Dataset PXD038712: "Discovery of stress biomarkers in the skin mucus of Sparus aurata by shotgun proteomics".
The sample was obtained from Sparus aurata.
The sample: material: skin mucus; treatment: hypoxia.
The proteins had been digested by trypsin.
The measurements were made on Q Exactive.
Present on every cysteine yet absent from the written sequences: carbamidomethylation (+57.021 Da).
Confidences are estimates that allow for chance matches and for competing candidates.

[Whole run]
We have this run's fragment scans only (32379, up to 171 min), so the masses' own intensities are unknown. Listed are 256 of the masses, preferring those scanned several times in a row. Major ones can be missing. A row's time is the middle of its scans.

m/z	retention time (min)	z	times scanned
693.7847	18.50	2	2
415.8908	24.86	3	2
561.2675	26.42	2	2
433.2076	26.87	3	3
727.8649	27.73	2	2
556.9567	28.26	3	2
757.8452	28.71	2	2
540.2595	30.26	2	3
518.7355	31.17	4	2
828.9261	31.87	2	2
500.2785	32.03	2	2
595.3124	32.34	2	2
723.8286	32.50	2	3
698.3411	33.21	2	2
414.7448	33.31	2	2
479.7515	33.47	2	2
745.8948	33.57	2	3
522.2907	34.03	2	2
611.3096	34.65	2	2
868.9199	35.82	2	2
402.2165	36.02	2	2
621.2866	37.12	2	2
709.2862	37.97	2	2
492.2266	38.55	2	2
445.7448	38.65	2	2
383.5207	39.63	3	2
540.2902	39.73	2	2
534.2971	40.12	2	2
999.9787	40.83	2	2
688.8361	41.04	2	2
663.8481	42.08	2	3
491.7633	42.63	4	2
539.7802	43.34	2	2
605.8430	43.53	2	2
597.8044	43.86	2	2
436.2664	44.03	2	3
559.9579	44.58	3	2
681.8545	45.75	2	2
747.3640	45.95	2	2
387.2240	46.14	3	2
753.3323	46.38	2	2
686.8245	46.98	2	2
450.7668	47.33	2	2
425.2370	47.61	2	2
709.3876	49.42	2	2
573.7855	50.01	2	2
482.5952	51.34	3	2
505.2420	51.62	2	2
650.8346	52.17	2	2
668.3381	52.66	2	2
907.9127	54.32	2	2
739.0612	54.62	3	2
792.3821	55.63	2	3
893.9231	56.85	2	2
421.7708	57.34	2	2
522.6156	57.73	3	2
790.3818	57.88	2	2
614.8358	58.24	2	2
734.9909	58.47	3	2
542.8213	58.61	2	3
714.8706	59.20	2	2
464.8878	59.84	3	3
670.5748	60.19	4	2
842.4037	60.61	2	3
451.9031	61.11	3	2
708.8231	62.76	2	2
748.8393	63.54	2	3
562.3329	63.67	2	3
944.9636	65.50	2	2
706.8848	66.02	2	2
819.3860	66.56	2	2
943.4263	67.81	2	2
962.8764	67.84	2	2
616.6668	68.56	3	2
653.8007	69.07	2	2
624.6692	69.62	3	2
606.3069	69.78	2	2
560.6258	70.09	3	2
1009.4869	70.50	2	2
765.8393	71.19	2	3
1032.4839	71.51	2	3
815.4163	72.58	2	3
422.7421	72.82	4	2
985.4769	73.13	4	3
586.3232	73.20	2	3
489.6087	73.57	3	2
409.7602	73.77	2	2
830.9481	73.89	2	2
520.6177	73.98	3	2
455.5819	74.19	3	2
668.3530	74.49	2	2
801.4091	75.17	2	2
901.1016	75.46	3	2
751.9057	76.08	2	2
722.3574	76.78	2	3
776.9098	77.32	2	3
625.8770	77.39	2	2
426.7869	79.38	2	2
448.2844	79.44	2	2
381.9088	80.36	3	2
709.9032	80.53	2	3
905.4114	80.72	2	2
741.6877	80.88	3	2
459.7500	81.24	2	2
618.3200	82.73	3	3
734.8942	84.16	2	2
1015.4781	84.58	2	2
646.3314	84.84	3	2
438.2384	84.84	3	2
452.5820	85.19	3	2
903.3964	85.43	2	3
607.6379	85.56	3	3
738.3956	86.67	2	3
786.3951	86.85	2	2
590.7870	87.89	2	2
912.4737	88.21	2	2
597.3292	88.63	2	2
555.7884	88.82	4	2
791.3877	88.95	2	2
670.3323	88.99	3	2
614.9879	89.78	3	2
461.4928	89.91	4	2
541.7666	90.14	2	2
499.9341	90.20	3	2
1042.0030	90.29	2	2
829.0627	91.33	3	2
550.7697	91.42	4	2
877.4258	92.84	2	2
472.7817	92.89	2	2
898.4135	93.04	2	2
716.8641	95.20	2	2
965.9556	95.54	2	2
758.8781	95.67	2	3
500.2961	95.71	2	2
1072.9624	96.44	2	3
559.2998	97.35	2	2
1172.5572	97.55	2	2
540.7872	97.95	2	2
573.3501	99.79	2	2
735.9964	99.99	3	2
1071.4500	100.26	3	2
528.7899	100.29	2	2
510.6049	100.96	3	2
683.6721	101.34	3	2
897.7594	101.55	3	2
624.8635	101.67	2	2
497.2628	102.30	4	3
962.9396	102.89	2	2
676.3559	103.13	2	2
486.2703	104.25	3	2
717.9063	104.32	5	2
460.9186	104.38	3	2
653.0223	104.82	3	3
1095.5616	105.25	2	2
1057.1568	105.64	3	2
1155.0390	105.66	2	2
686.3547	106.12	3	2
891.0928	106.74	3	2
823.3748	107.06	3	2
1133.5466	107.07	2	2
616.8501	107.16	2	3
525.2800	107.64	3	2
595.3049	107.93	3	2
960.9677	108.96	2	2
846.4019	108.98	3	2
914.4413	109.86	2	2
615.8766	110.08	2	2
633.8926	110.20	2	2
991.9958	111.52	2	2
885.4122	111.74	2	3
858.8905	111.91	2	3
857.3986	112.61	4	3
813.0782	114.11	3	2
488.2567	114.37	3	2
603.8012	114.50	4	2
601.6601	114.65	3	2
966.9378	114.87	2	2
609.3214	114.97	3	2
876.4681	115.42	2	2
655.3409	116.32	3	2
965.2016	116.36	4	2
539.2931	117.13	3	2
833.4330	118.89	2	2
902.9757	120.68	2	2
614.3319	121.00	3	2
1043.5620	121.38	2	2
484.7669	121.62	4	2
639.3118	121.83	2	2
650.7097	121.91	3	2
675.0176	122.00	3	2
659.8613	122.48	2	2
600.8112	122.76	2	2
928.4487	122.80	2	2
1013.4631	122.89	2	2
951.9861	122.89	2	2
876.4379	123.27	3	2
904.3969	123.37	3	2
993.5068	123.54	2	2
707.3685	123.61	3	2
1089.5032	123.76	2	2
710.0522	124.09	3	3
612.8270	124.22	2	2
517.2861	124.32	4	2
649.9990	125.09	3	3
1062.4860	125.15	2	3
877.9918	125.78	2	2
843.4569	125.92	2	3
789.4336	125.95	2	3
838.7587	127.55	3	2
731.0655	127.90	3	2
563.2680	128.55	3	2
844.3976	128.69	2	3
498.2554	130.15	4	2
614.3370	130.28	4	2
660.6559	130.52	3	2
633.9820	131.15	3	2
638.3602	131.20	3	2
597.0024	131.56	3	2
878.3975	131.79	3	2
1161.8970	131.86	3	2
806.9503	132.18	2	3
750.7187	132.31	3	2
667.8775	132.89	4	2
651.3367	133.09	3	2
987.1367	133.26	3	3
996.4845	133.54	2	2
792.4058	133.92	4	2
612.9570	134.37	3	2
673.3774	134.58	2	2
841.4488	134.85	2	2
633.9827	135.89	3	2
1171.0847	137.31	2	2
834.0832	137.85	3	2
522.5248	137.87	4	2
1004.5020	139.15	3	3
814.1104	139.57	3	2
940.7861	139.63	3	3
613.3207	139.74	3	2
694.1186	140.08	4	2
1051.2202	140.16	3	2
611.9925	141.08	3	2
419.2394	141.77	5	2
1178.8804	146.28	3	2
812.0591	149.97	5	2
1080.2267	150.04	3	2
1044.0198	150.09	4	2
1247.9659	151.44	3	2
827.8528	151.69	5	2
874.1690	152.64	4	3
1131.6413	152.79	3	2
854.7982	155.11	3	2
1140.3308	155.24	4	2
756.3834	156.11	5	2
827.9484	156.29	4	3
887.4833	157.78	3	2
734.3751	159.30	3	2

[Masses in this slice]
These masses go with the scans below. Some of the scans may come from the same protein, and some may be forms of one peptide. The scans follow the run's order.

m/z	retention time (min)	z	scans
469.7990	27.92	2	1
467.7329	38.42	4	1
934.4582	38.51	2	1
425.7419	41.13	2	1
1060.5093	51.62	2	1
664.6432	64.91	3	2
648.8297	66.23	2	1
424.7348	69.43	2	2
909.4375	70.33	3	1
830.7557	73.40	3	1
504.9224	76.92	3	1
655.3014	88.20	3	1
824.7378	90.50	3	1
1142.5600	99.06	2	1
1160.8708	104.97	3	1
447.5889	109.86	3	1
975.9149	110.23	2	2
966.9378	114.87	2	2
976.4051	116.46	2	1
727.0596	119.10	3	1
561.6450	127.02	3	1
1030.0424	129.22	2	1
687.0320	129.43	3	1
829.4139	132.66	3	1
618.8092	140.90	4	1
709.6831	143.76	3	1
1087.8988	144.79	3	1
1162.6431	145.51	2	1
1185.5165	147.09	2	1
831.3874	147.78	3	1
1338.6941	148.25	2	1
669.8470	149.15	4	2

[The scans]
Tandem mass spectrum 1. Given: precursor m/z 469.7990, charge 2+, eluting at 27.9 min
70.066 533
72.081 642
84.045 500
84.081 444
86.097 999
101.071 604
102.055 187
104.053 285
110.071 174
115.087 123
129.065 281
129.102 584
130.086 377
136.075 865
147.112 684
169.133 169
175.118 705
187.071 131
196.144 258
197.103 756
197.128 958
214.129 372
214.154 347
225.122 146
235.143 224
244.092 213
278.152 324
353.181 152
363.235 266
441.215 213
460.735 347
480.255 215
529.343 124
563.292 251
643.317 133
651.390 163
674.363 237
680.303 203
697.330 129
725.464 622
Fragment annotation: 175.118 is y(1) | 529.343 is y(4) | 725.464 is y(6) | 363.235 is y(6)(2+) | 214.129 is b(2) | 651.390 is b(6) | 197.103 is b(2)-NH3 | 70.066 is imm. P | 72.081 is imm. V | 84.045 is imm. Q-NH3 | 86.097 is imm. L/I | 101.071 is imm. Q
Interpretation: GRPVQLIR
Probability correct: 99%
From: Calpain 9 (CAPN9, A0A671TLG5)

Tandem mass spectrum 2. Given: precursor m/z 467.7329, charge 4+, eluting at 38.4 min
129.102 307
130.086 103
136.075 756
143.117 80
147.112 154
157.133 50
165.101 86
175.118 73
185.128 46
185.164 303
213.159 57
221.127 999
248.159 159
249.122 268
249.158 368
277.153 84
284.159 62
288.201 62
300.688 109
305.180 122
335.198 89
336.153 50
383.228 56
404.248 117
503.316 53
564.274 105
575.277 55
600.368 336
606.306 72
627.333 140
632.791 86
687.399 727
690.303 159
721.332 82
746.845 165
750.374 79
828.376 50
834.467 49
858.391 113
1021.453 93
Fragment annotation: 147.112 is y(1) | 248.159 is y(2) | 606.306 is y(5) | 721.332 is y(6) | 858.391 is y(7) | 1021.453 is y(8) | 575.277 is y(9)(2+) | 632.791 is y(10)(2+) | 690.303 is y(11)(2+) | 746.845 is y(12)(2+) | 828.376 is y(13)(2+) | 213.159 is b(2) | 129.102 is y(1)-H2O | 130.086 is y(1)-NH3 | 185.164 is a(2) | 136.075 is imm. Y
Interpretation: VIYLDDKYHDTQETK
Probability correct: 99%
From: Deoxycytidylate deaminase (LOC115581070, A0A671W2G8)

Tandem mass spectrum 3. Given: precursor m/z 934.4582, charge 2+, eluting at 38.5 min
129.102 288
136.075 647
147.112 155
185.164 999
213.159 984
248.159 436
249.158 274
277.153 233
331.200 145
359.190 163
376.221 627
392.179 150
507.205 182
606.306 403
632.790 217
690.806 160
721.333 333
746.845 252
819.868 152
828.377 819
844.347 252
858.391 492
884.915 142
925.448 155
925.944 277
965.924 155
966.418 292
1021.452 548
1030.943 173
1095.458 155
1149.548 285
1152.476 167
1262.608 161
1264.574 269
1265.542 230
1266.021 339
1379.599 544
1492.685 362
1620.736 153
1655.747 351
The same neutral mass as scan 2, in a different charge state and at about the same time. The peaks in common include that scan's y(2), y(5), y(6), y(7), y(8), y(10)(2+), y(12)(2+) and y(13)(2+).
Fragment annotation: 147.112 is y(1) | 248.159 is y(2) | 606.306 is y(5) | 721.333 is y(6) | 858.391 is y(7) | 1021.452 is y(8) | 1149.548 is y(9) | 1264.574 is y(10) | 632.790 is y(10)(2+) | 1379.599 is y(11) | 1492.685 is y(12) | 746.845 is y(12)(2+) | 1655.747 is y(13) | 828.377 is y(13)(2+) | 884.915 is y(14)(2+) | 213.159 is b(2) | 376.221 is b(3) | 1262.608 is b(10) | 1620.736 is b(13) | 129.102 is y(1)-H2O | 359.190 is y(3)-H2O | 819.868 is y(13)-NH3(2+) | 185.164 is a(2) | 925.448 is precursor-H2O(2+) | 925.944 is precursor-NH3(2+) | 249.158 is internal-IY-CO | 277.153 is internal-IY | 392.179 is internal-YLD | 507.205 is internal-YLDD | 136.075 is imm. Y
Interpretation: VIYLDDKYHDTQETK
Probability correct: 99%
From: Deoxycytidylate deaminase (LOC115581070, A0A671W2G8)

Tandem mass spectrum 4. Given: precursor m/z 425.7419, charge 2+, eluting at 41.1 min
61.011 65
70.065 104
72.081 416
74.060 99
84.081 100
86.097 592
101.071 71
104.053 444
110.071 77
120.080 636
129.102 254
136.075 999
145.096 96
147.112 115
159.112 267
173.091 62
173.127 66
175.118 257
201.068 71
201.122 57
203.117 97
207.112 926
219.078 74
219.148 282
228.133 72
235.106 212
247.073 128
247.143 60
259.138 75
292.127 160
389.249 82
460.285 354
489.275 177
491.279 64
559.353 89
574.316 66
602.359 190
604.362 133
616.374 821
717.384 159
Fragment annotation: 175.118 is y(1) | 389.249 is y(3) | 460.285 is y(4) | 559.353 is y(5) | 616.374 is y(6) | 235.106 is b(2) | 292.127 is b(3) | 259.138 is y(2)-NH3 | 207.112 is a(2) | 228.133 is internal-GVA | 72.081 is imm. V | 74.060 is imm. T | 86.097 is imm. L/I | 136.075 is imm. Y
Interpretation: AYGVALTR
Probability correct: 99%
From: Transketolase (TKTL2, A0A671UQV0)

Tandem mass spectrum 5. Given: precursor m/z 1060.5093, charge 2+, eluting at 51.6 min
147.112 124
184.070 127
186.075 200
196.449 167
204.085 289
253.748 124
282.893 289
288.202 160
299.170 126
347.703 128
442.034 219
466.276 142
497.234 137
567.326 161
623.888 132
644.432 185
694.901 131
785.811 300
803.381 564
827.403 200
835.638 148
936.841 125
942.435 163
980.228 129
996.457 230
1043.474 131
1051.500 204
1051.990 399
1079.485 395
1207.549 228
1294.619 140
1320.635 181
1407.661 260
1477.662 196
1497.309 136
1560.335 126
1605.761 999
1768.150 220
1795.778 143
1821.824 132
Fragment annotation: 147.112 is y(1) | 466.276 is y(3) | 567.326 is y(4) | 827.403 is y(6) | 942.435 is y(7) | 1079.485 is y(8) | 1207.549 is y(9) | 1320.635 is y(10) | 1407.661 is y(11) | 1605.761 is y(13) | 803.381 is y(13)(2+) | 1821.824 is y(15) | 299.170 is b(3) | 497.234 is b(5)-H2O | 1051.500 is precursor-H2O(2+) | 1051.990 is precursor-NH3(2+)
Interpretation: LGQSEPTSLQHDMETYRK
Probability correct: 99%
From: Transketolase (TKTL2, A0A671UQV0)

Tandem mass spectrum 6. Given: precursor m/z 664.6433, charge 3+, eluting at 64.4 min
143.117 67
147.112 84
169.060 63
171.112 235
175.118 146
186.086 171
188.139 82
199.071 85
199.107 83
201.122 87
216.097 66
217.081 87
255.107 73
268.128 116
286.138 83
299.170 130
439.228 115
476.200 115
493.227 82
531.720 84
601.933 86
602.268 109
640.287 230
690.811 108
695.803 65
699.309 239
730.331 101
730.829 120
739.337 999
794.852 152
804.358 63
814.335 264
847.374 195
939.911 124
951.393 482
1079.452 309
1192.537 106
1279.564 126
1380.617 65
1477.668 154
Relative to scan 5, the neutral mass is about 128.10 Da lighter. Recurring here: scan 5's b(3). Moved by the same mass: scan 5's y(4) to 439.228 (y(3) here), y(6) to 699.309 (y(5) here), y(7) to 814.335 (y(6) here), y(8) to 951.393 (y(7) here), y(9) to 1079.452 (y(8) here).
Fragment annotation: 175.118 is y(1) | 439.228 is y(3) | 699.309 is y(5) | 814.335 is y(6) | 951.393 is y(7) | 476.200 is y(7)(2+) | 1079.452 is y(8) | 1192.537 is y(9) | 1279.564 is y(10) | 640.287 is y(10)(2+) | 1380.617 is y(11) | 690.811 is y(11)(2+) | 1477.668 is y(12) | 739.337 is y(12)(2+) | 847.374 is y(14)(2+) | 939.911 is y(16)(2+) | 171.112 is b(2) | 299.170 is b(3) | 531.720 is y(8)-NH3(2+) | 730.331 is y(12)-H2O(2+) | 730.829 is y(12)-NH3(2+) | 794.852 is y(13)-H2O(2+) | 143.117 is a(2) | 186.086 is internal-GQ | 199.071 is internal-SE-H2O | 199.107 is internal-PT | 201.122 is internal-SL | 216.097 is internal-QS | 217.081 is internal-SE | 268.128 is internal-PTS-H2O | 286.138 is internal-PTS
Interpretation: LGQSEPTSLQHDMETYR
Probability correct: 99%
From: Transketolase (TKTL2, A0A671UQV0)

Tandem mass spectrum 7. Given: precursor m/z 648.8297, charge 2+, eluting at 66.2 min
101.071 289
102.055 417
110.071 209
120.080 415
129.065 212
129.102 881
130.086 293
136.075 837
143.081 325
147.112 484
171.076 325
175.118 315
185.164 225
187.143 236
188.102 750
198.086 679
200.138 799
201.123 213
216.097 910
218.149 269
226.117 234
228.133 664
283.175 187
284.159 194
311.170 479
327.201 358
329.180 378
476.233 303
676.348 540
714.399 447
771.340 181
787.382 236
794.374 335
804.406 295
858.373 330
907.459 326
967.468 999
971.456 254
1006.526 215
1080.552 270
Fragment annotation: 147.112 is y(1) | 218.149 is y(2) | 476.233 is y(4) | 676.348 is y(6) | 804.406 is y(7) | 967.468 is y(8) | 1080.552 is y(9) | 216.097 is b(2) | 329.180 is b(3) | 129.102 is y(1)-H2O | 130.086 is y(1)-NH3 | 200.138 is y(2)-H2O | 201.123 is y(2)-NH3 | 787.382 is y(7)-NH3 | 198.086 is b(2)-H2O | 311.170 is b(3)-H2O | 188.102 is a(2) | 101.071 is imm. Q | 102.055 is imm. E | 136.075 is imm. Y
Interpretation: NTIYQSIEEAK via the M+1 peak
Probability correct: 99%
From: Rho-associated protein kinase 2 (ROCK2, A0A671WEK3)

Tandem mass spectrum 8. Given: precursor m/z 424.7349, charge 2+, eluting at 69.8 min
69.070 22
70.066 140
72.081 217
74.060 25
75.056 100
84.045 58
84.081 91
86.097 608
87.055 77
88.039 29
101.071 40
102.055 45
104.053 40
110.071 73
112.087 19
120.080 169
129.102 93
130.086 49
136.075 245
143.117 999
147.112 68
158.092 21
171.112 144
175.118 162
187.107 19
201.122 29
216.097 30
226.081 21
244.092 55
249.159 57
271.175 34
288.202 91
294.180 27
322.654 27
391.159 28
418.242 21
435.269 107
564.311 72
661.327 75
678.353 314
Fragment annotation: 175.118 is y(1) | 288.202 is y(2) | 435.269 is y(3) | 564.311 is y(4) | 678.353 is y(5) | 171.112 is b(2) | 158.092 is y(1)-NH3 | 271.175 is y(2)-NH3 | 418.242 is y(3)-NH3 | 661.327 is y(5)-NH3 | 143.117 is a(2) | 216.097 is internal-NE-CO | 226.081 is internal-NE-H2O | 244.092 is internal-NE | 391.159 is internal-NEF | 84.045 is imm. E-H2O | 86.097 is imm. L/I | 87.055 is imm. N | 102.055 is imm. E | 112.087 is imm. R-NH3 | 120.080 is imm. F
Interpretation: GINEFLR
Probability correct: 85%

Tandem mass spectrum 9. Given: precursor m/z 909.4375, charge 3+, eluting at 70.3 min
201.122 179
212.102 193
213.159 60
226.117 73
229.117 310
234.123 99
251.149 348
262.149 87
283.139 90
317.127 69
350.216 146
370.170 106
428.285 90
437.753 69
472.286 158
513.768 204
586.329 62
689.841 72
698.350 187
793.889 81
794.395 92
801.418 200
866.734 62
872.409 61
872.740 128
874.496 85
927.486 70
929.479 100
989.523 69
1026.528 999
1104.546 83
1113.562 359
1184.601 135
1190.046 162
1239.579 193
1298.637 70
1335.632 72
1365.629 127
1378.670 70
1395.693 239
Fragment annotation: 262.149 is y(2) | 472.286 is y(4) | 586.329 is y(5) | 801.418 is y(7) | 929.479 is y(8) | 1026.528 is y(9) | 513.768 is y(9)(2+) | 1113.562 is y(10) | 1184.601 is y(11) | 1298.637 is y(12) | 1395.693 is y(13) | 698.350 is y(13)(2+) | 229.117 is b(2) | 1378.670 is y(13)-NH3 | 689.841 is y(13)-NH3(2+) | 201.122 is a(2) | 212.102 is internal-NP | 226.117 is internal-PQ | 283.139 is internal-PNA | 370.170 is internal-PNAS
Interpretation: VEISNDSSSGIQNPNASPQTNNPLSR
Probability correct: 90%
From: Conserved oligomeric Golgi complex subunit 6 (COG6, A0A671UFU5)
Probably mixed in: IHVSDQDLQNSNSSVDDSRLEELK, charge 3, m/z 910.11; its peaks: 251.149 is b(2) | 350.216 is b(3) | 874.496 is y(7) | 989.523 is y(8) | 1104.546 is y(9)

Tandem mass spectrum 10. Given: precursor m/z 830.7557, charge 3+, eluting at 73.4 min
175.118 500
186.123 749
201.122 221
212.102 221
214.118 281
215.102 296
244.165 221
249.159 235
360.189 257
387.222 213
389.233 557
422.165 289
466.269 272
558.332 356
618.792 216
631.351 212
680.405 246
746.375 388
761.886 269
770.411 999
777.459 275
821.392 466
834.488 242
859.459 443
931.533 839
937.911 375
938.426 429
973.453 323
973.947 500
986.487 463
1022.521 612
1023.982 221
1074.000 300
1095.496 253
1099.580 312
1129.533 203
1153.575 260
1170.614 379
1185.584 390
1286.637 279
Fragment annotation: 175.118 is y(1) | 680.405 is y(6) | 777.459 is y(7) | 389.233 is y(7)(2+) | 931.533 is y(9) | 466.269 is y(9)(2+) | 201.122 is b(2) | 387.222 is b(4)
Interpretation: LSVSPGPPSSSSNSTSSPGPPPITPR
Probability correct: 90%
From: Dedicator of cytokinesis 1 (DOCK1, A0A671YNW3)
Probably mixed in: QSGTTYYIDTNQLR, charge 2, m/z 830.40; its peaks: 631.351 is y(5) | 746.375 is y(6) | 859.459 is y(7) | 1022.521 is y(8) | 1185.584 is y(9) | 1286.637 is y(10)

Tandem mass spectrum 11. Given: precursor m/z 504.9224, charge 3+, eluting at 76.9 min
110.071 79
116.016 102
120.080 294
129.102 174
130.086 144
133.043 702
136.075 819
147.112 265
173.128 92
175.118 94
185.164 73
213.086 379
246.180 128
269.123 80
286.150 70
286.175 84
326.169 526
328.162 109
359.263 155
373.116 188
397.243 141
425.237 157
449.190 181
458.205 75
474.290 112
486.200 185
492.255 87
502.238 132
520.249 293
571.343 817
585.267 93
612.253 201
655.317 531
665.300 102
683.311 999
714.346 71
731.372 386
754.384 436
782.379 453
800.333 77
Fragment annotation: 147.112 is y(1) | 246.180 is y(2) | 359.263 is y(3) | 474.290 is y(4) | 571.343 is y(5) | 286.175 is y(5)(2+) | 731.372 is y(6) | 286.150 is b(2) | 520.249 is b(4) | 683.311 is b(5) | 782.379 is b(6) | 129.102 is y(1)-H2O | 130.086 is y(1)-NH3 | 714.346 is y(6)-NH3 | 269.123 is b(2)-NH3 | 502.238 is b(4)-H2O | 665.300 is b(5)-H2O | 492.255 is a(4) | 655.317 is a(5) | 754.384 is a(6) | 213.086 is internal-PD | 326.169 is internal-PDL | 373.116 is internal-CPD | 425.237 is internal-PDLV | 486.200 is internal-CPDL | 120.080 is imm. F | 133.043 is imm. C(cam) | 136.075 is imm. Y
Interpretation: ERFSYVCPDLVK
Probability correct: 99%
From: Uncharacterized protein (LOC115576991, A0A671WX96)

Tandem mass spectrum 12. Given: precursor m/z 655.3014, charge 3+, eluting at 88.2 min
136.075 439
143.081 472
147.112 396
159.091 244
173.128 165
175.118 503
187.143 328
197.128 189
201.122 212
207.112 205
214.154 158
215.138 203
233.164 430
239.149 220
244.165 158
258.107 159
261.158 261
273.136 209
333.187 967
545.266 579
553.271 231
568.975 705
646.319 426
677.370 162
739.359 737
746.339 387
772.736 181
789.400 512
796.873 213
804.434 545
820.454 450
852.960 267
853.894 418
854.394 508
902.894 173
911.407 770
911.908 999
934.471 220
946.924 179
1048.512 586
Fragment annotation: 175.118 is y(1) | 333.187 is y(3) | 545.266 is y(5) | 273.136 is y(5)(2+) | 746.339 is y(7) | 646.319 is y(11)(2+) | 739.359 is y(12)(2+) | 796.873 is y(13)(2+) | 853.894 is y(14)(2+) | 911.407 is y(15)(2+) | 946.924 is y(16)(2+) | 143.081 is b(2) | 258.107 is b(3) | 902.894 is y(15)-NH3(2+) | 159.091 is imm. W | 854.394 is y(14)(2+) iso1 | 911.908 is y(15)(2+) iso1
Interpretation: AADNDWFRLESNPDGTR
Probability correct: 99%
From: Ubiquitin-fold modifier-conjugating enzyme 1 (UFC1, A0A671VRQ1)

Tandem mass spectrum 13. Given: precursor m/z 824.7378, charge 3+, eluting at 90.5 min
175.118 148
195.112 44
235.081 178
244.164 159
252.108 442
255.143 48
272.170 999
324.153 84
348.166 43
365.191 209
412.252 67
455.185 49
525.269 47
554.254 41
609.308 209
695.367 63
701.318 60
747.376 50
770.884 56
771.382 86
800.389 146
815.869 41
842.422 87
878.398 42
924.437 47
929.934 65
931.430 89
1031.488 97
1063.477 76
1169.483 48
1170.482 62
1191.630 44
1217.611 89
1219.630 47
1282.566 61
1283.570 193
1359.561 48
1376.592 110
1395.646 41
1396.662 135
Fragment annotation: 244.164 is y(2) | 412.252 is y(4) | 695.367 is y(7) | 924.437 is y(9) | 1217.611 is y(12) | 609.308 is y(12)(2+) | 770.884 is y(15)(2+) | 455.185 is b(4) | 554.254 is b(5) | 701.318 is b(6) | 800.389 is b(7) | 931.430 is b(8) | 324.153 is internal-PPE | 771.382 is y(15)(2+) iso1
Interpretation: SEHTVFVMPPEPPVNDGPEPAPK via the M+1 peak
Probability correct: 90%
From: DENN domain containing 4C (DENND4C, A0A671YX40)

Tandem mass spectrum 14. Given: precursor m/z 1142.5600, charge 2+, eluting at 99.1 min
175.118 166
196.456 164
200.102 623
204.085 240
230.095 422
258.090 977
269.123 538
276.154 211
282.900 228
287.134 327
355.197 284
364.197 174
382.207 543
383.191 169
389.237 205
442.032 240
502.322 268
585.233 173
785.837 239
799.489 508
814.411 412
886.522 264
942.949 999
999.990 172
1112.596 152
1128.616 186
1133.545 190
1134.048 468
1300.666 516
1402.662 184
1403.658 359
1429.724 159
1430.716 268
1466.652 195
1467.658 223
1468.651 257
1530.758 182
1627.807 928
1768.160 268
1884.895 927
Fragment annotation: 276.154 is y(2) | 389.237 is y(3) | 502.322 is y(4) | 799.489 is y(7) | 886.522 is y(8) | 1128.616 is y(10) | 1300.666 is y(12) | 1429.724 is y(13) | 1530.758 is y(14) | 1627.807 is y(15) | 814.411 is y(15)(2+) | 1884.895 is y(17) | 942.949 is y(17)(2+) | 200.102 is b(2) | 287.134 is b(3) | 269.123 is b(3)-H2O | 382.207 is b(4)-H2O | 383.191 is b(4)-NH3 | 1133.545 is precursor-H2O(2+) | 1134.048 is precursor-NH3(2+) | 230.095 is internal-PC-CO | 258.090 is internal-PC | 585.233 is internal-PCPTE | 1430.716 is y(13) iso1
Interpretation: QASLPCPTEGDQNSPSLLLEK
Probability correct: 99%
From: SKI3 subunit of superkiller complex (SKIC3, A0A671Y6Z5)

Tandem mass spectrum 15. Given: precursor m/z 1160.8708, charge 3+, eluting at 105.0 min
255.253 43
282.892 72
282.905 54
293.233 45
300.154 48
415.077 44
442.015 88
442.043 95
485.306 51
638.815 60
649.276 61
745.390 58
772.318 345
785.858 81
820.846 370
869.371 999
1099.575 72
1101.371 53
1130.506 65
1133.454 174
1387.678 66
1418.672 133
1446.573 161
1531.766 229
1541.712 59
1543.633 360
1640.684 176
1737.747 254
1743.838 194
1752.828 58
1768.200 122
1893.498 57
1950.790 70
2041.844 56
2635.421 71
Fragment annotation: 649.276 is y(5) | 1133.454 is y(9) | 1446.573 is y(12) | 1543.633 is y(13) | 772.318 is y(13)(2+) | 1640.684 is y(14) | 820.846 is y(14)(2+) | 1737.747 is y(15) | 869.371 is y(15)(2+) | 485.306 is b(5) | 745.390 is b(7) | 1418.672 is b(14) | 1531.766 is b(15) | 1743.838 is b(17) | 1099.575 is b(11)-H2O | 300.154 is internal-IDA
Interpretation: KATALEMGTTIDADLPDPPPPSEPEEESEEER
Probability correct: 90%
From: Calpain 9 (CAPN9, A0A671TLG5)

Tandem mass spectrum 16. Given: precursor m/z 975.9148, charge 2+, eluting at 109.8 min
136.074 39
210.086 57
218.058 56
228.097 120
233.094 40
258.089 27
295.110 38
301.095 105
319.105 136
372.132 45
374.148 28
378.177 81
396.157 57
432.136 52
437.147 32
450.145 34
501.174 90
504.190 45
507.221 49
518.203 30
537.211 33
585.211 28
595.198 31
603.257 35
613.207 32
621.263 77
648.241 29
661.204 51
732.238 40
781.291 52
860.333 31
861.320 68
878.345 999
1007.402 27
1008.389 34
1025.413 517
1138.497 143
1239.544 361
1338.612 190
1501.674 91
Fragment annotation: 378.177 is y(3) | 507.221 is y(4) | 621.263 is y(5) | 781.291 is y(6) | 878.345 is y(7) | 1025.413 is y(8) | 1138.497 is y(9) | 1239.544 is y(10) | 1338.612 is y(11) | 1501.674 is y(12) | 218.058 is b(2) | 319.105 is b(3) | 450.145 is b(4) | 613.207 is b(5) | 603.257 is y(5)-H2O | 860.333 is y(7)-H2O | 861.320 is y(7)-NH3 | 1007.402 is y(8)-H2O | 1008.389 is y(8)-NH3 | 301.095 is b(3)-H2O | 432.136 is b(4)-H2O | 595.198 is b(5)-H2O | 585.211 is a(5) | 233.094 is internal-TM | 258.089 is internal-PC | 295.110 is internal-MY | 372.132 is internal-PCN | 396.157 is internal-TMY | 501.174 is internal-PCNE | 661.204 is internal-PCNEC | 732.238 is internal-PCNECA | 136.074 is imm. Y
Interpretation: GCTMYVTLFPCNECAK
Probability correct: 99%
From: Deoxycytidylate deaminase (LOC115581070, A0A671W2G8)

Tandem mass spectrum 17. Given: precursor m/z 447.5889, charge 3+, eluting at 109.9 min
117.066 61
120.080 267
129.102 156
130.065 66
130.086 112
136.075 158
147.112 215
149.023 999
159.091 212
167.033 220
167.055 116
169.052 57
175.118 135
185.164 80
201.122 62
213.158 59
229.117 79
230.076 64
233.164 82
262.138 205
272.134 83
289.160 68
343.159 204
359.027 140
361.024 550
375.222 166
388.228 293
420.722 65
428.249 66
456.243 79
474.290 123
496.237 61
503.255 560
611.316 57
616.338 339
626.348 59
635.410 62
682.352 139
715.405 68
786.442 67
Fragment annotation: 175.118 is y(1) | 289.160 is y(2) | 388.228 is y(3) | 503.255 is y(4) | 616.338 is y(5) | 715.405 is y(6) | 786.442 is y(7) | 229.117 is b(2) | 343.159 is b(3) | 456.243 is b(4) | 626.348 is b(6) | 272.134 is y(2)-NH3 | 201.122 is a(2) | 428.249 is a(4)
Interpretation: LDNLVAVIDVNR
Probability correct: 99%
From: Transketolase (TKTL2, A0A671UQV0)

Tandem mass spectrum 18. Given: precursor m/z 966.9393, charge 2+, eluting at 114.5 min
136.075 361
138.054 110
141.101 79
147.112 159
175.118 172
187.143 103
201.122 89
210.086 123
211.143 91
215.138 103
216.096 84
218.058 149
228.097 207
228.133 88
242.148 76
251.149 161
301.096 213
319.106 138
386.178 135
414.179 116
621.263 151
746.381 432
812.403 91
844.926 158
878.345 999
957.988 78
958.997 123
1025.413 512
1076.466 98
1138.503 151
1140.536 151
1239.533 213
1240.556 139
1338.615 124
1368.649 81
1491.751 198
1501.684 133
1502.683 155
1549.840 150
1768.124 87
Fragment annotation: 147.112 is y(1) | 621.263 is y(5) | 878.345 is y(7) | 1025.413 is y(8) | 1138.503 is y(9) | 1239.533 is y(10) | 1338.615 is y(11) | 1501.684 is y(12) | 218.058 is b(2) | 319.106 is b(3) | 201.122 is y(2)-NH3 | 301.096 is b(3)-H2O | 414.179 is b(4)-H2O | 187.143 is internal-TI-CO | 215.138 is internal-TI | 136.075 is imm. Y | 1502.683 is y(12) iso1
Interpretation: GCTIYVTLFPCNECAK
Probability correct: 99%
From: a variant or close relative of Deoxycytidylate deaminase (LOC115581070, A0A671W2G8)

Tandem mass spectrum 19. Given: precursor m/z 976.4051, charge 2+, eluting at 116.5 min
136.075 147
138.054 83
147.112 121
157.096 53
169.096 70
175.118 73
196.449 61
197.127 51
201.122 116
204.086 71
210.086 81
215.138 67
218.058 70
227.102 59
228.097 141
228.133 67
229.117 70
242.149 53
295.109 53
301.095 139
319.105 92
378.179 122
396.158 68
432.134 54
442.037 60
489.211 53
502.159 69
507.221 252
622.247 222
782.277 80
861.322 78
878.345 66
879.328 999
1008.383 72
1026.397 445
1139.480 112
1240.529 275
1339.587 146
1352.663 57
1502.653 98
Relative to scan 16, the neutral mass is about 0.98 Da heavier. The peaks in common include that scan's b(2), b(3), y(3) and y(4). Moved by the same mass: that scan's y(5) to 622.247, y(6) to 782.277, y(7) to 879.328, y(8) to 1026.397, y(9) to 1139.480.
Fragment annotation: 147.112 is y(1) | 378.179 is y(3) | 507.221 is y(4) | 622.247 is y(5) | 782.277 is y(6) | 879.328 is y(7) | 1026.397 is y(8) | 1139.480 is y(9) | 1240.529 is y(10) | 1339.587 is y(11) | 1502.653 is y(12) | 218.058 is b(2) | 319.105 is b(3) | 201.122 is y(2)-NH3 | 489.211 is y(4)-H2O | 861.322 is y(7)-H2O | 1008.383 is y(8)-H2O | 301.095 is b(3)-H2O | 432.134 is b(4)-H2O | 197.127 is internal-TL-H2O | 215.138 is internal-TL | 295.109 is internal-MY | 396.158 is internal-TMY | 502.159 is internal-PCN(deam)E | 136.075 is imm. Y
Interpretation: GCTMYVTLFPCN(deam)ECAK
Probability correct: 99%
From: Deoxycytidylate deaminase (LOC115581070, A0A671W2G8)

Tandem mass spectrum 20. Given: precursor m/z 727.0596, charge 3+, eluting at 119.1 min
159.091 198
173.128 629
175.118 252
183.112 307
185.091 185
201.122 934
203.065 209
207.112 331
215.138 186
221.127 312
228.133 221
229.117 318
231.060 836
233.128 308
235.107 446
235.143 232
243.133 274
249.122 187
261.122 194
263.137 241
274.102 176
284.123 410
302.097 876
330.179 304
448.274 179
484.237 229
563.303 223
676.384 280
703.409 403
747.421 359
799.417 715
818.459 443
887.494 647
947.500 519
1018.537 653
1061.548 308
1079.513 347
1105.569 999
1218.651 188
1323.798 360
Fragment annotation: 703.409 is y(6) | 887.494 is y(8) | 1323.798 is y(12) | 231.060 is b(2) | 302.097 is b(3) | 203.065 is a(2) | 274.102 is a(3) | 284.123 is internal-PAD | 484.237 is internal-PADLS
Interpretation: DDAAPADLSPILLPSPPAYKK
Probability correct: 90%
From: Transketolase (TKTL2, A0A671UQV0)

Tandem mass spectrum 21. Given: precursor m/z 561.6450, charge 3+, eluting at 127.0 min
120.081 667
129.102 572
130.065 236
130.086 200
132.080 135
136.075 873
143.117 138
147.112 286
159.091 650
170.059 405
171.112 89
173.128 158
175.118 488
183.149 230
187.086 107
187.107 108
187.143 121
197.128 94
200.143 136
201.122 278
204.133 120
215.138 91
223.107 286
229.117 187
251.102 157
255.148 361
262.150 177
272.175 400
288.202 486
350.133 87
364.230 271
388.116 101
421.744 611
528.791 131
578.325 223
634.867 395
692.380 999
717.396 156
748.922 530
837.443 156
Fragment annotation: 175.118 is y(1) | 364.230 is y(6)(2+) | 421.744 is y(7)(2+) | 528.791 is y(9)(2+) | 578.325 is y(10)(2+) | 634.867 is y(11)(2+) | 692.380 is y(12)(2+) | 748.922 is y(13)(2+) | 272.175 is a(2) | 159.091 is imm. W
Interpretation: WLDIVVDDRLPSVR
Probability correct: 99%
From: Calpain 9 (CAPN9, A0A671TLG5)

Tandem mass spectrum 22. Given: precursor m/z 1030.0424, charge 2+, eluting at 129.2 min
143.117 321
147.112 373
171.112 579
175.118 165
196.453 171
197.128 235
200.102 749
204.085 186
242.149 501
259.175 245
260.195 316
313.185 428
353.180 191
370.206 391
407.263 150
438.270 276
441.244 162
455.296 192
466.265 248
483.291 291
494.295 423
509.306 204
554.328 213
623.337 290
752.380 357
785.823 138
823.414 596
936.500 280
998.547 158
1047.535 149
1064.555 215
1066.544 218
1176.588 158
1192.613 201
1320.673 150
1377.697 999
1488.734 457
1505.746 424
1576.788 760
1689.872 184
Fragment annotation: 147.112 is y(1) | 260.195 is y(2) | 407.263 is y(3) | 494.295 is y(4) | 623.337 is y(5) | 752.380 is y(6) | 823.414 is y(7) | 936.500 is y(8) | 1064.555 is y(9) | 1192.613 is y(10) | 1320.673 is y(11) | 1377.697 is y(12) | 1505.746 is y(13) | 1576.788 is y(14) | 1689.872 is y(15) | 171.112 is b(2) | 242.149 is b(3) | 370.206 is b(4) | 483.291 is b(5) | 554.328 is b(6) | 1047.535 is y(9)-NH3 | 1488.734 is y(13)-NH3 | 353.180 is b(4)-NH3 | 466.265 is b(5)-NH3 | 143.117 is a(2) | 455.296 is a(5) | 200.102 is internal-AQ | 313.185 is internal-LAQ | 441.244 is internal-QLAQ
Interpretation: GLAQLAQGQQQLAEESFLK
Probability correct: 99%
From: SKI3 subunit of superkiller complex (SKIC3, A0A671Y6Z5)

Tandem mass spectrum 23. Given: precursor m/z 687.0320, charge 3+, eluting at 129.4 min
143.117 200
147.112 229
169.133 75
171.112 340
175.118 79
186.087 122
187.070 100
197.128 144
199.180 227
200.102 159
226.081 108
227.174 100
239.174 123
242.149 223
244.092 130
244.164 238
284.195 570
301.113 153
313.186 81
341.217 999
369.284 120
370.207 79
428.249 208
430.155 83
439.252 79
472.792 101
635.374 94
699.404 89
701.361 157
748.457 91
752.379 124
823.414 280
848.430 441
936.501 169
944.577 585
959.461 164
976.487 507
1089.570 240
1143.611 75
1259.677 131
The same neutral mass as scan 22, in a different charge state and at about the same time. Shared peaks include scan 22's b(2), b(3), b(4), y(1), y(6), y(7) and y(8).
Fragment annotation: 147.112 is y(1) | 752.379 is y(6) | 823.414 is y(7) | 936.501 is y(8) | 171.112 is b(2) | 242.149 is b(3) | 370.207 is b(4) | 143.117 is a(2) | 313.186 is internal-LAQ
Interpretation: GLAQLAQGQQQLAEESFLK
Probability correct: 90%
From: SKI3 subunit of superkiller complex (SKIC3, A0A671Y6Z5)

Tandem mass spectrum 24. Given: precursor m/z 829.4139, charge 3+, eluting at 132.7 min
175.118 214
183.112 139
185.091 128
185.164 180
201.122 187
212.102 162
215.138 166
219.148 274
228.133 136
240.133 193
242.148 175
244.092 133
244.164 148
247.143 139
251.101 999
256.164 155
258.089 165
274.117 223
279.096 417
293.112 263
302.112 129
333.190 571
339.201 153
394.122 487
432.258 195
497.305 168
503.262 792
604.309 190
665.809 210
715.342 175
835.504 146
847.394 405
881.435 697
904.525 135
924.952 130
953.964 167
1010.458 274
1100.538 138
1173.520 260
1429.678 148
Fragment annotation: 503.262 is y(4) | 604.309 is y(5) | 847.394 is y(7) | 1010.458 is y(8) | 1173.520 is y(9) | 256.164 is b(3) | 497.305 is b(5) | 835.504 is b(9) | 715.342 is y(6)-NH3 | 904.525 is b(10)-H2O | 240.133 is internal-PAA | 242.148 is internal-AAV | 339.201 is internal-LQP
Interpretation: VGVLQPAAVSVYEYYDQTPCVK
Probability correct: 90%
From: Complement C3-like (LOC115576905, A0A671YCL8)

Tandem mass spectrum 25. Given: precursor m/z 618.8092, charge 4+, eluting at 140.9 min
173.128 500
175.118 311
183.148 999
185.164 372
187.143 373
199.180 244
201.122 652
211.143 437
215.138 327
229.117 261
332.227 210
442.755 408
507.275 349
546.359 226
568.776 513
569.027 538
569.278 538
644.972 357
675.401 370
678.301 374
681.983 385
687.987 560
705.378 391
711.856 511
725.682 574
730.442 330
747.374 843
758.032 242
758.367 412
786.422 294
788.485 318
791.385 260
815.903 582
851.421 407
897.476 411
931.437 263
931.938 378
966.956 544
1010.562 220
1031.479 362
Fragment annotation: 175.118 is y(1) | 442.755 is y(7)(2+) | 507.275 is y(8)(2+) | 711.856 is y(11)(2+) | 747.374 is y(12)(2+) | 815.903 is y(13)(2+) | 851.421 is y(14)(2+) | 931.437 is y(15)(2+) | 966.956 is y(16)(2+) | 644.972 is y(16)(3+) | 1031.479 is y(17)(2+) | 687.987 is y(17)(3+) | 725.682 is y(18)(3+) | 758.032 is y(19)(3+) | 568.776 is y(19)(4+) | 201.122 is b(2) | 173.128 is a(2) | 183.148 is internal-PL-CO | 211.143 is internal-PL | 569.027 is y(19)(4+) iso1 | 569.278 is y(19)(4+) iso2 | 758.367 is y(19)(3+) iso1 | 931.938 is y(15)(2+) iso1
Interpretation: LSPLEACAHAFFDELRQPNTR
Probability correct: 99%
From: [tau protein] kinase (GSK3A, A0A671W930)

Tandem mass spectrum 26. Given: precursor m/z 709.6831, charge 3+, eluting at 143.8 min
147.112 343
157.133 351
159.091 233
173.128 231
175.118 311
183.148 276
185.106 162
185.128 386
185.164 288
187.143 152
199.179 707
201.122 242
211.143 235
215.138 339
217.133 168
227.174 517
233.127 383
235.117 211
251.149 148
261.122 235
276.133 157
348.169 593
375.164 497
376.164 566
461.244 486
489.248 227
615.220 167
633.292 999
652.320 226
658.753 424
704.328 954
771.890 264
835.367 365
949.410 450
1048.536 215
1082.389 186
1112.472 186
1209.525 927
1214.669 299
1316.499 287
Fragment annotation: 175.118 is y(1) | 461.244 is y(4) | 633.292 is y(6) | 704.328 is y(7) | 835.367 is y(8) | 949.410 is y(9) | 1112.472 is y(10) | 1209.525 is y(11) | 185.128 is b(2) | 157.133 is a(2) | 276.133 is internal-FAG | 375.164 is internal-PYN
Interpretation: ALITFAGMIPYNMAGDTNAR
Probability correct: 90%
From: Nuclear pore complex protein Nup93 (NUP93, A0A671V5B0)

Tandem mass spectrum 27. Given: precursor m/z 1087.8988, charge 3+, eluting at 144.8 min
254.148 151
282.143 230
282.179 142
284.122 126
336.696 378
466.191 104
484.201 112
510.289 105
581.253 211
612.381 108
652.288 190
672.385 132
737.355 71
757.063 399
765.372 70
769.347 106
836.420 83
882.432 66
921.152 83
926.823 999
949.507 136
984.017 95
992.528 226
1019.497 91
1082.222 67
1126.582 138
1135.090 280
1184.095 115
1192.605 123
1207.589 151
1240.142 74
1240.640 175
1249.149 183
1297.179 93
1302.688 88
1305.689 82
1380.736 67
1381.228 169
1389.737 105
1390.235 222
Fragment annotation: 672.385 is y(5) | 336.696 is y(5)(2+) | 992.528 is y(16)(2+) | 1135.090 is y(19)(2+) | 1192.605 is y(20)(2+) | 1249.149 is y(21)(2+) | 1305.689 is y(22)(2+) | 1389.737 is y(24)(2+) | 282.143 is b(3) | 484.201 is b(5) | 581.253 is b(6) | 652.288 is b(7) | 765.372 is b(8) | 984.017 is y(16)-NH3(2+) | 1126.582 is y(19)-NH3(2+) | 1184.095 is y(20)-NH3(2+) | 1240.142 is y(21)-H2O(2+) | 1240.640 is y(21)-NH3(2+) | 1297.179 is y(22)-NH3(2+) | 1380.736 is y(24)-H2O(2+) | 1381.228 is y(24)-NH3(2+) | 466.191 is b(5)-H2O | 254.148 is a(3) | 1082.222 is precursor-NH3(3+) | 282.179 is internal-PAI | 284.122 is internal-DPA | 510.289 is internal-PAILD | 1390.235 is y(24)(2+) iso1
Interpretation: (pyro)-QAVSDPAILDGLDLTEEERNVLIDNINRR
Probability correct: 90%
From: Eukaryotic translation initiation factor 2 subunit 1 (EIF2S1, A0A671U9T7)

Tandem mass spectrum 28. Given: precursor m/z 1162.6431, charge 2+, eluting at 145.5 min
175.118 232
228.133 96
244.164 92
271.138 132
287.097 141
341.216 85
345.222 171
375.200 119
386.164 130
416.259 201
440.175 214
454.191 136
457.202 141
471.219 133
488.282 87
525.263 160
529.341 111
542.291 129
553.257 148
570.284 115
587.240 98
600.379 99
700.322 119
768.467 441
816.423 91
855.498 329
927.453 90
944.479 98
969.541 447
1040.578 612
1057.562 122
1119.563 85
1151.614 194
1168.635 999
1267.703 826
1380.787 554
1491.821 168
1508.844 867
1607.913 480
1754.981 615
Fragment annotation: 175.118 is y(1) | 345.222 is y(3) | 416.259 is y(4) | 529.341 is y(5) | 600.379 is y(6) | 768.467 is y(8) | 855.498 is y(9) | 969.541 is y(10) | 1040.578 is y(11) | 1168.635 is y(12) | 1267.703 is y(13) | 1380.787 is y(14) | 1508.844 is y(15) | 1607.913 is y(16) | 1754.981 is y(17) | 471.219 is b(5) | 570.284 is b(6) | 816.423 is b(8) | 944.479 is b(9) | 1057.562 is b(10) | 1151.614 is y(12)-NH3 | 1491.821 is y(15)-NH3 | 454.191 is b(5)-NH3 | 553.257 is b(6)-NH3 | 700.322 is b(7)-NH3 | 927.453 is b(9)-NH3 | 542.291 is a(6) | 228.133 is internal-VQ | 271.138 is internal-NGV | 287.097 is internal-DNG | 341.216 is internal-VQL | 375.200 is internal-FVQ | 386.164 is internal-DNGV | 488.282 is internal-FVQL
Interpretation: AIDNGVFVQLVQANSPAALAGLR
Probability correct: 99%
From: Syndecan binding protein (syntenin) 2 (sdcbp2, A0A671WV36)

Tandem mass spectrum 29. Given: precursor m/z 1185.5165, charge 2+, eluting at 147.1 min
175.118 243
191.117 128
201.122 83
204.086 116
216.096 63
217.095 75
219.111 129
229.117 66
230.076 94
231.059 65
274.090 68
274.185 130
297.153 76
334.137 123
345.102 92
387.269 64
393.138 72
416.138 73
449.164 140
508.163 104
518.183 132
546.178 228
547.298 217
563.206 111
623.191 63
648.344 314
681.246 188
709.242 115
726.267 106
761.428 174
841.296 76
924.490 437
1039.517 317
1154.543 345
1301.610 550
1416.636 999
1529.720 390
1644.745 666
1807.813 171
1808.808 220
Fragment annotation: 175.118 is y(1) | 274.185 is y(2) | 387.269 is y(3) | 547.298 is y(4) | 648.344 is y(5) | 761.428 is y(6) | 924.490 is y(7) | 1039.517 is y(8) | 1154.543 is y(9) | 1301.610 is y(10) | 1416.636 is y(11) | 1529.720 is y(12) | 1644.745 is y(13) | 1807.813 is y(14) | 219.111 is b(2) | 334.137 is b(3) | 449.164 is b(4) | 563.206 is b(5) | 726.267 is b(6) | 841.296 is b(7) | 546.178 is b(5)-NH3 | 709.242 is b(6)-NH3 | 191.117 is a(2) | 201.122 is internal-DI-CO | 229.117 is internal-DI | 230.076 is internal-DN | 231.059 is internal-DD | 345.102 is internal-DDN | 393.138 is internal-DNY | 416.138 is internal-ADDN | 508.163 is internal-DDNY | 1808.808 is y(14) iso1
Interpretation: FADDNYDIDFDDYLTCIVR
Probability correct: 99%
From: Calpain 9 (CAPN9, A0A671TLG5)

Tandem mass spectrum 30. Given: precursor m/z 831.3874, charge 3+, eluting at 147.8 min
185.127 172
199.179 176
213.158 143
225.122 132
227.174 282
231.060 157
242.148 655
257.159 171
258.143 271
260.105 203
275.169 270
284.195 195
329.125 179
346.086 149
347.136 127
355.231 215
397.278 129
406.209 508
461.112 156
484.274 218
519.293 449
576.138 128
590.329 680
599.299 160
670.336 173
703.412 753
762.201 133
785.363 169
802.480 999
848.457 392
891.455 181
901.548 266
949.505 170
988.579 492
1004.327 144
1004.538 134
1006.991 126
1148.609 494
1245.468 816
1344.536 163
Fragment annotation: 275.169 is y(2) | 406.209 is y(3) | 519.293 is y(4) | 590.329 is y(5) | 703.412 is y(6) | 802.480 is y(7) | 901.548 is y(8) | 988.579 is y(9) | 1148.609 is y(10) | 242.148 is b(2) | 355.231 is b(3) | 484.274 is b(4) | 599.299 is b(5) | 670.336 is b(6) | 785.363 is b(7) | 1245.468 is b(11) | 1344.536 is b(12) | 257.159 is y(2)-H2O | 258.143 is y(2)-NH3 | 225.122 is b(2)-NH3 | 185.127 is internal-IA | 213.158 is internal-VI | 231.060 is internal-DD | 260.105 is internal-VC | 284.195 is internal-VIA | 329.125 is internal-VCS-H2O | 346.086 is internal-DDD | 347.136 is internal-VCS | 397.278 is internal-VIAL | 461.112 is internal-DDDD
Interpretation: LQLEDADDDDDVCSVVIALMQK
Probability correct: 99%
From: Calpain 9 (CAPN9, A0A671TLG5)

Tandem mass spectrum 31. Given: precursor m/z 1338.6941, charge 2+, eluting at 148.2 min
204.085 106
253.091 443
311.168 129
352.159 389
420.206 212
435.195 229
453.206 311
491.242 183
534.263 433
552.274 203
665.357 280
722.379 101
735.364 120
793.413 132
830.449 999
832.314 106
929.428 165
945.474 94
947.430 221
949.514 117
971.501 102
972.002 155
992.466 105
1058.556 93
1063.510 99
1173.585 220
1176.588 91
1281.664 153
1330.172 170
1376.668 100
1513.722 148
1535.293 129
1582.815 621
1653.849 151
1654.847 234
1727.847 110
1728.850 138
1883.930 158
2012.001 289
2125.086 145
Fragment annotation: 420.206 is y(4) | 491.242 is y(5) | 735.364 is y(7) | 992.466 is y(10) | 1063.510 is y(11) | 1176.588 is y(12) | 1376.668 is y(14) | 1513.722 is y(15) | 1727.847 is y(17) | 1883.930 is y(19) | 2012.001 is y(21) | 2125.086 is y(22) | 253.091 is b(2) | 352.159 is b(3) | 453.206 is b(4) | 552.274 is b(5) | 665.357 is b(6) | 722.379 is b(7) | 793.413 is b(8) | 949.514 is b(10) | 971.501 is b(20)(2+) | 435.195 is b(4)-H2O | 534.263 is b(5)-H2O | 1330.172 is precursor-NH3(2+) | 972.002 is b(20)(2+) iso1 | 1728.850 is y(17) iso1
Interpretation: DHVTVIGAGVTLHEALAAADMLASEGK
Probability correct: 90%
From: Transketolase (TKTL2, A0A671UQV0)

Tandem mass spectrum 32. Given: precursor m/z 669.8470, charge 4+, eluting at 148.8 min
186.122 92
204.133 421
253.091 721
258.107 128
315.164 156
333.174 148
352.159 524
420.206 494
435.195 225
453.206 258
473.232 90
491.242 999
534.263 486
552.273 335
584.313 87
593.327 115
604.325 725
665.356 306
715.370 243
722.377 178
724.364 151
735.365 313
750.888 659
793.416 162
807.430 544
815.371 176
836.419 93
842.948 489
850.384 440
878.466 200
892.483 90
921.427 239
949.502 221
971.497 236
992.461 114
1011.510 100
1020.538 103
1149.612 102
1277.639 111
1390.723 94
The same neutral mass as scan 31, at another charge. Recurring here: scan 31's b(7), b(8), b(10), b(20)(2+), y(4), y(5), y(7) and y(10).
Fragment annotation: 204.133 is y(2) | 333.174 is y(3) | 420.206 is y(4) | 491.242 is y(5) | 604.325 is y(6) | 735.365 is y(7) | 850.384 is y(8) | 921.427 is y(9) | 992.461 is y(10) | 253.091 is b(2) | 352.159 is b(3) | 453.206 is b(4) | 552.273 is b(5) | 665.356 is b(6) | 722.377 is b(7) | 793.416 is b(8) | 949.502 is b(10) | 715.370 is b(14)(2+) | 750.888 is b(15)(2+) | 807.430 is b(16)(2+) | 842.948 is b(17)(2+) | 878.466 is b(18)(2+) | 971.497 is b(20)(2+) | 186.122 is y(2)-H2O | 315.164 is y(3)-H2O | 473.232 is y(5)-H2O | 435.195 is b(4)-H2O | 534.263 is b(5)-H2O | 258.107 is internal-AAD
Interpretation: DHVTVIGAGVTLHEALAAADMLASEGK
Probability correct: 99%
From: Transketolase (TKTL2, A0A671UQV0)

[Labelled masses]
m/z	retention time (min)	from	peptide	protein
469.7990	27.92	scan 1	GRPVQLIR	CAPN9
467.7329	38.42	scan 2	VIYLDDKYHDTQETK	Deoxycytidylate deaminase (A0A671W2G8)
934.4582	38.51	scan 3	VIYLDDKYHDTQETK	Deoxycytidylate deaminase (A0A671W2G8)
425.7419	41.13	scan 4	AYGVALTR	TKTL2
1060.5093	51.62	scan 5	LGQSEPTSLQHDMETYRK	TKTL2
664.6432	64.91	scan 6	LGQSEPTSLQHDMETYR	TKTL2
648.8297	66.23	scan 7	NTIYQSIEEAK via the M+1 peak	ROCK2
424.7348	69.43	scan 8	GINEFLR	-
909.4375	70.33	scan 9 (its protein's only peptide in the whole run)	VEISNDSSSGIQNPNASPQTNNPLSR	COG6 (rests on one peptide)
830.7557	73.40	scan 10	LSVSPGPPSSSSNSTSSPGPPPITPR	DOCK1
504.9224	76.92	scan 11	ERFSYVCPDLVK	Uncharacterized protein (A0A671WX96)
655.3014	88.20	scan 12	AADNDWFRLESNPDGTR	UFC1
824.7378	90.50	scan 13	SEHTVFVMPPEPPVNDGPEPAPK via the M+1 peak	DENND4C
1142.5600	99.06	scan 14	QASLPCPTEGDQNSPSLLLEK	SKIC3
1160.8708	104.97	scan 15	KATALEMGTTIDADLPDPPPPSEPEEESEEER	CAPN9
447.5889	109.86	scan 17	LDNLVAVIDVNR	TKTL2
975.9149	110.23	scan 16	GCTMYVTLFPCNECAK	Deoxycytidylate deaminase (A0A671W2G8)
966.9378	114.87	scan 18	GCTIYVTLFPCNECAK	a variant or close relative of Deoxycytidylate deaminase (A0A671W2G8)
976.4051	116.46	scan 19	GCTMYVTLFPCN(deam)ECAK	Deoxycytidylate deaminase (A0A671W2G8)
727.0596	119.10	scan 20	DDAAPADLSPILLPSPPAYKK	TKTL2
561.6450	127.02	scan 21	WLDIVVDDRLPSVR	CAPN9
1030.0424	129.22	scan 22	GLAQLAQGQQQLAEESFLK	SKIC3
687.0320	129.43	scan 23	GLAQLAQGQQQLAEESFLK	SKIC3
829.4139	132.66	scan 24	VGVLQPAAVSVYEYYDQTPCVK	Complement C3-like (A0A671YCL8)
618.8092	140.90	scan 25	LSPLEACAHAFFDELRQPNTR	GSK3A
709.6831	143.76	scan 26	ALITFAGMIPYNMAGDTNAR	NUP93
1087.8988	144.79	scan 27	(pyro)-QAVSDPAILDGLDLTEEERNVLIDNINRR	EIF2S1
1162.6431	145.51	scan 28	AIDNGVFVQLVQANSPAALAGLR	sdcbp2
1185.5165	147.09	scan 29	FADDNYDIDFDDYLTCIVR	CAPN9
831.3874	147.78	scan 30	LQLEDADDDDDVCSVVIALMQK	CAPN9
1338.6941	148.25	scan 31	DHVTVIGAGVTLHEALAAADMLASEGK	TKTL2
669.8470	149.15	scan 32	DHVTVIGAGVTLHEALAAADMLASEGK	TKTL2

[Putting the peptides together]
- Scans 1, 15, 21, 29 and 30: 5 peptides of Calpain 9 (CAPN9, A0A671TLG5). These scans cover residues 137-150, 264-271, 377-398, 485-516 and 634-652 of its 685 residues.
- Scans 2, 3, 16, 18 and 19: 3 peptides of Deoxycytidylate deaminase (LOC115581070, A0A671W2G8) or of its close relatives.
- Scans 4, 5, 6, 17, 20, 31 and 32: 6 peptides of Transketolase (TKTL2, A0A671UQV0). These scans cover residues 175-204, 295-315, 324-331 and 505-531 of its 626 residues.
- Scans 14, 22 and 23: 2 peptides of SKI3 subunit of superkiller complex (SKIC3, A0A671Y6Z5). These scans cover residues 423-441 and 787-807 of its 1570 residues.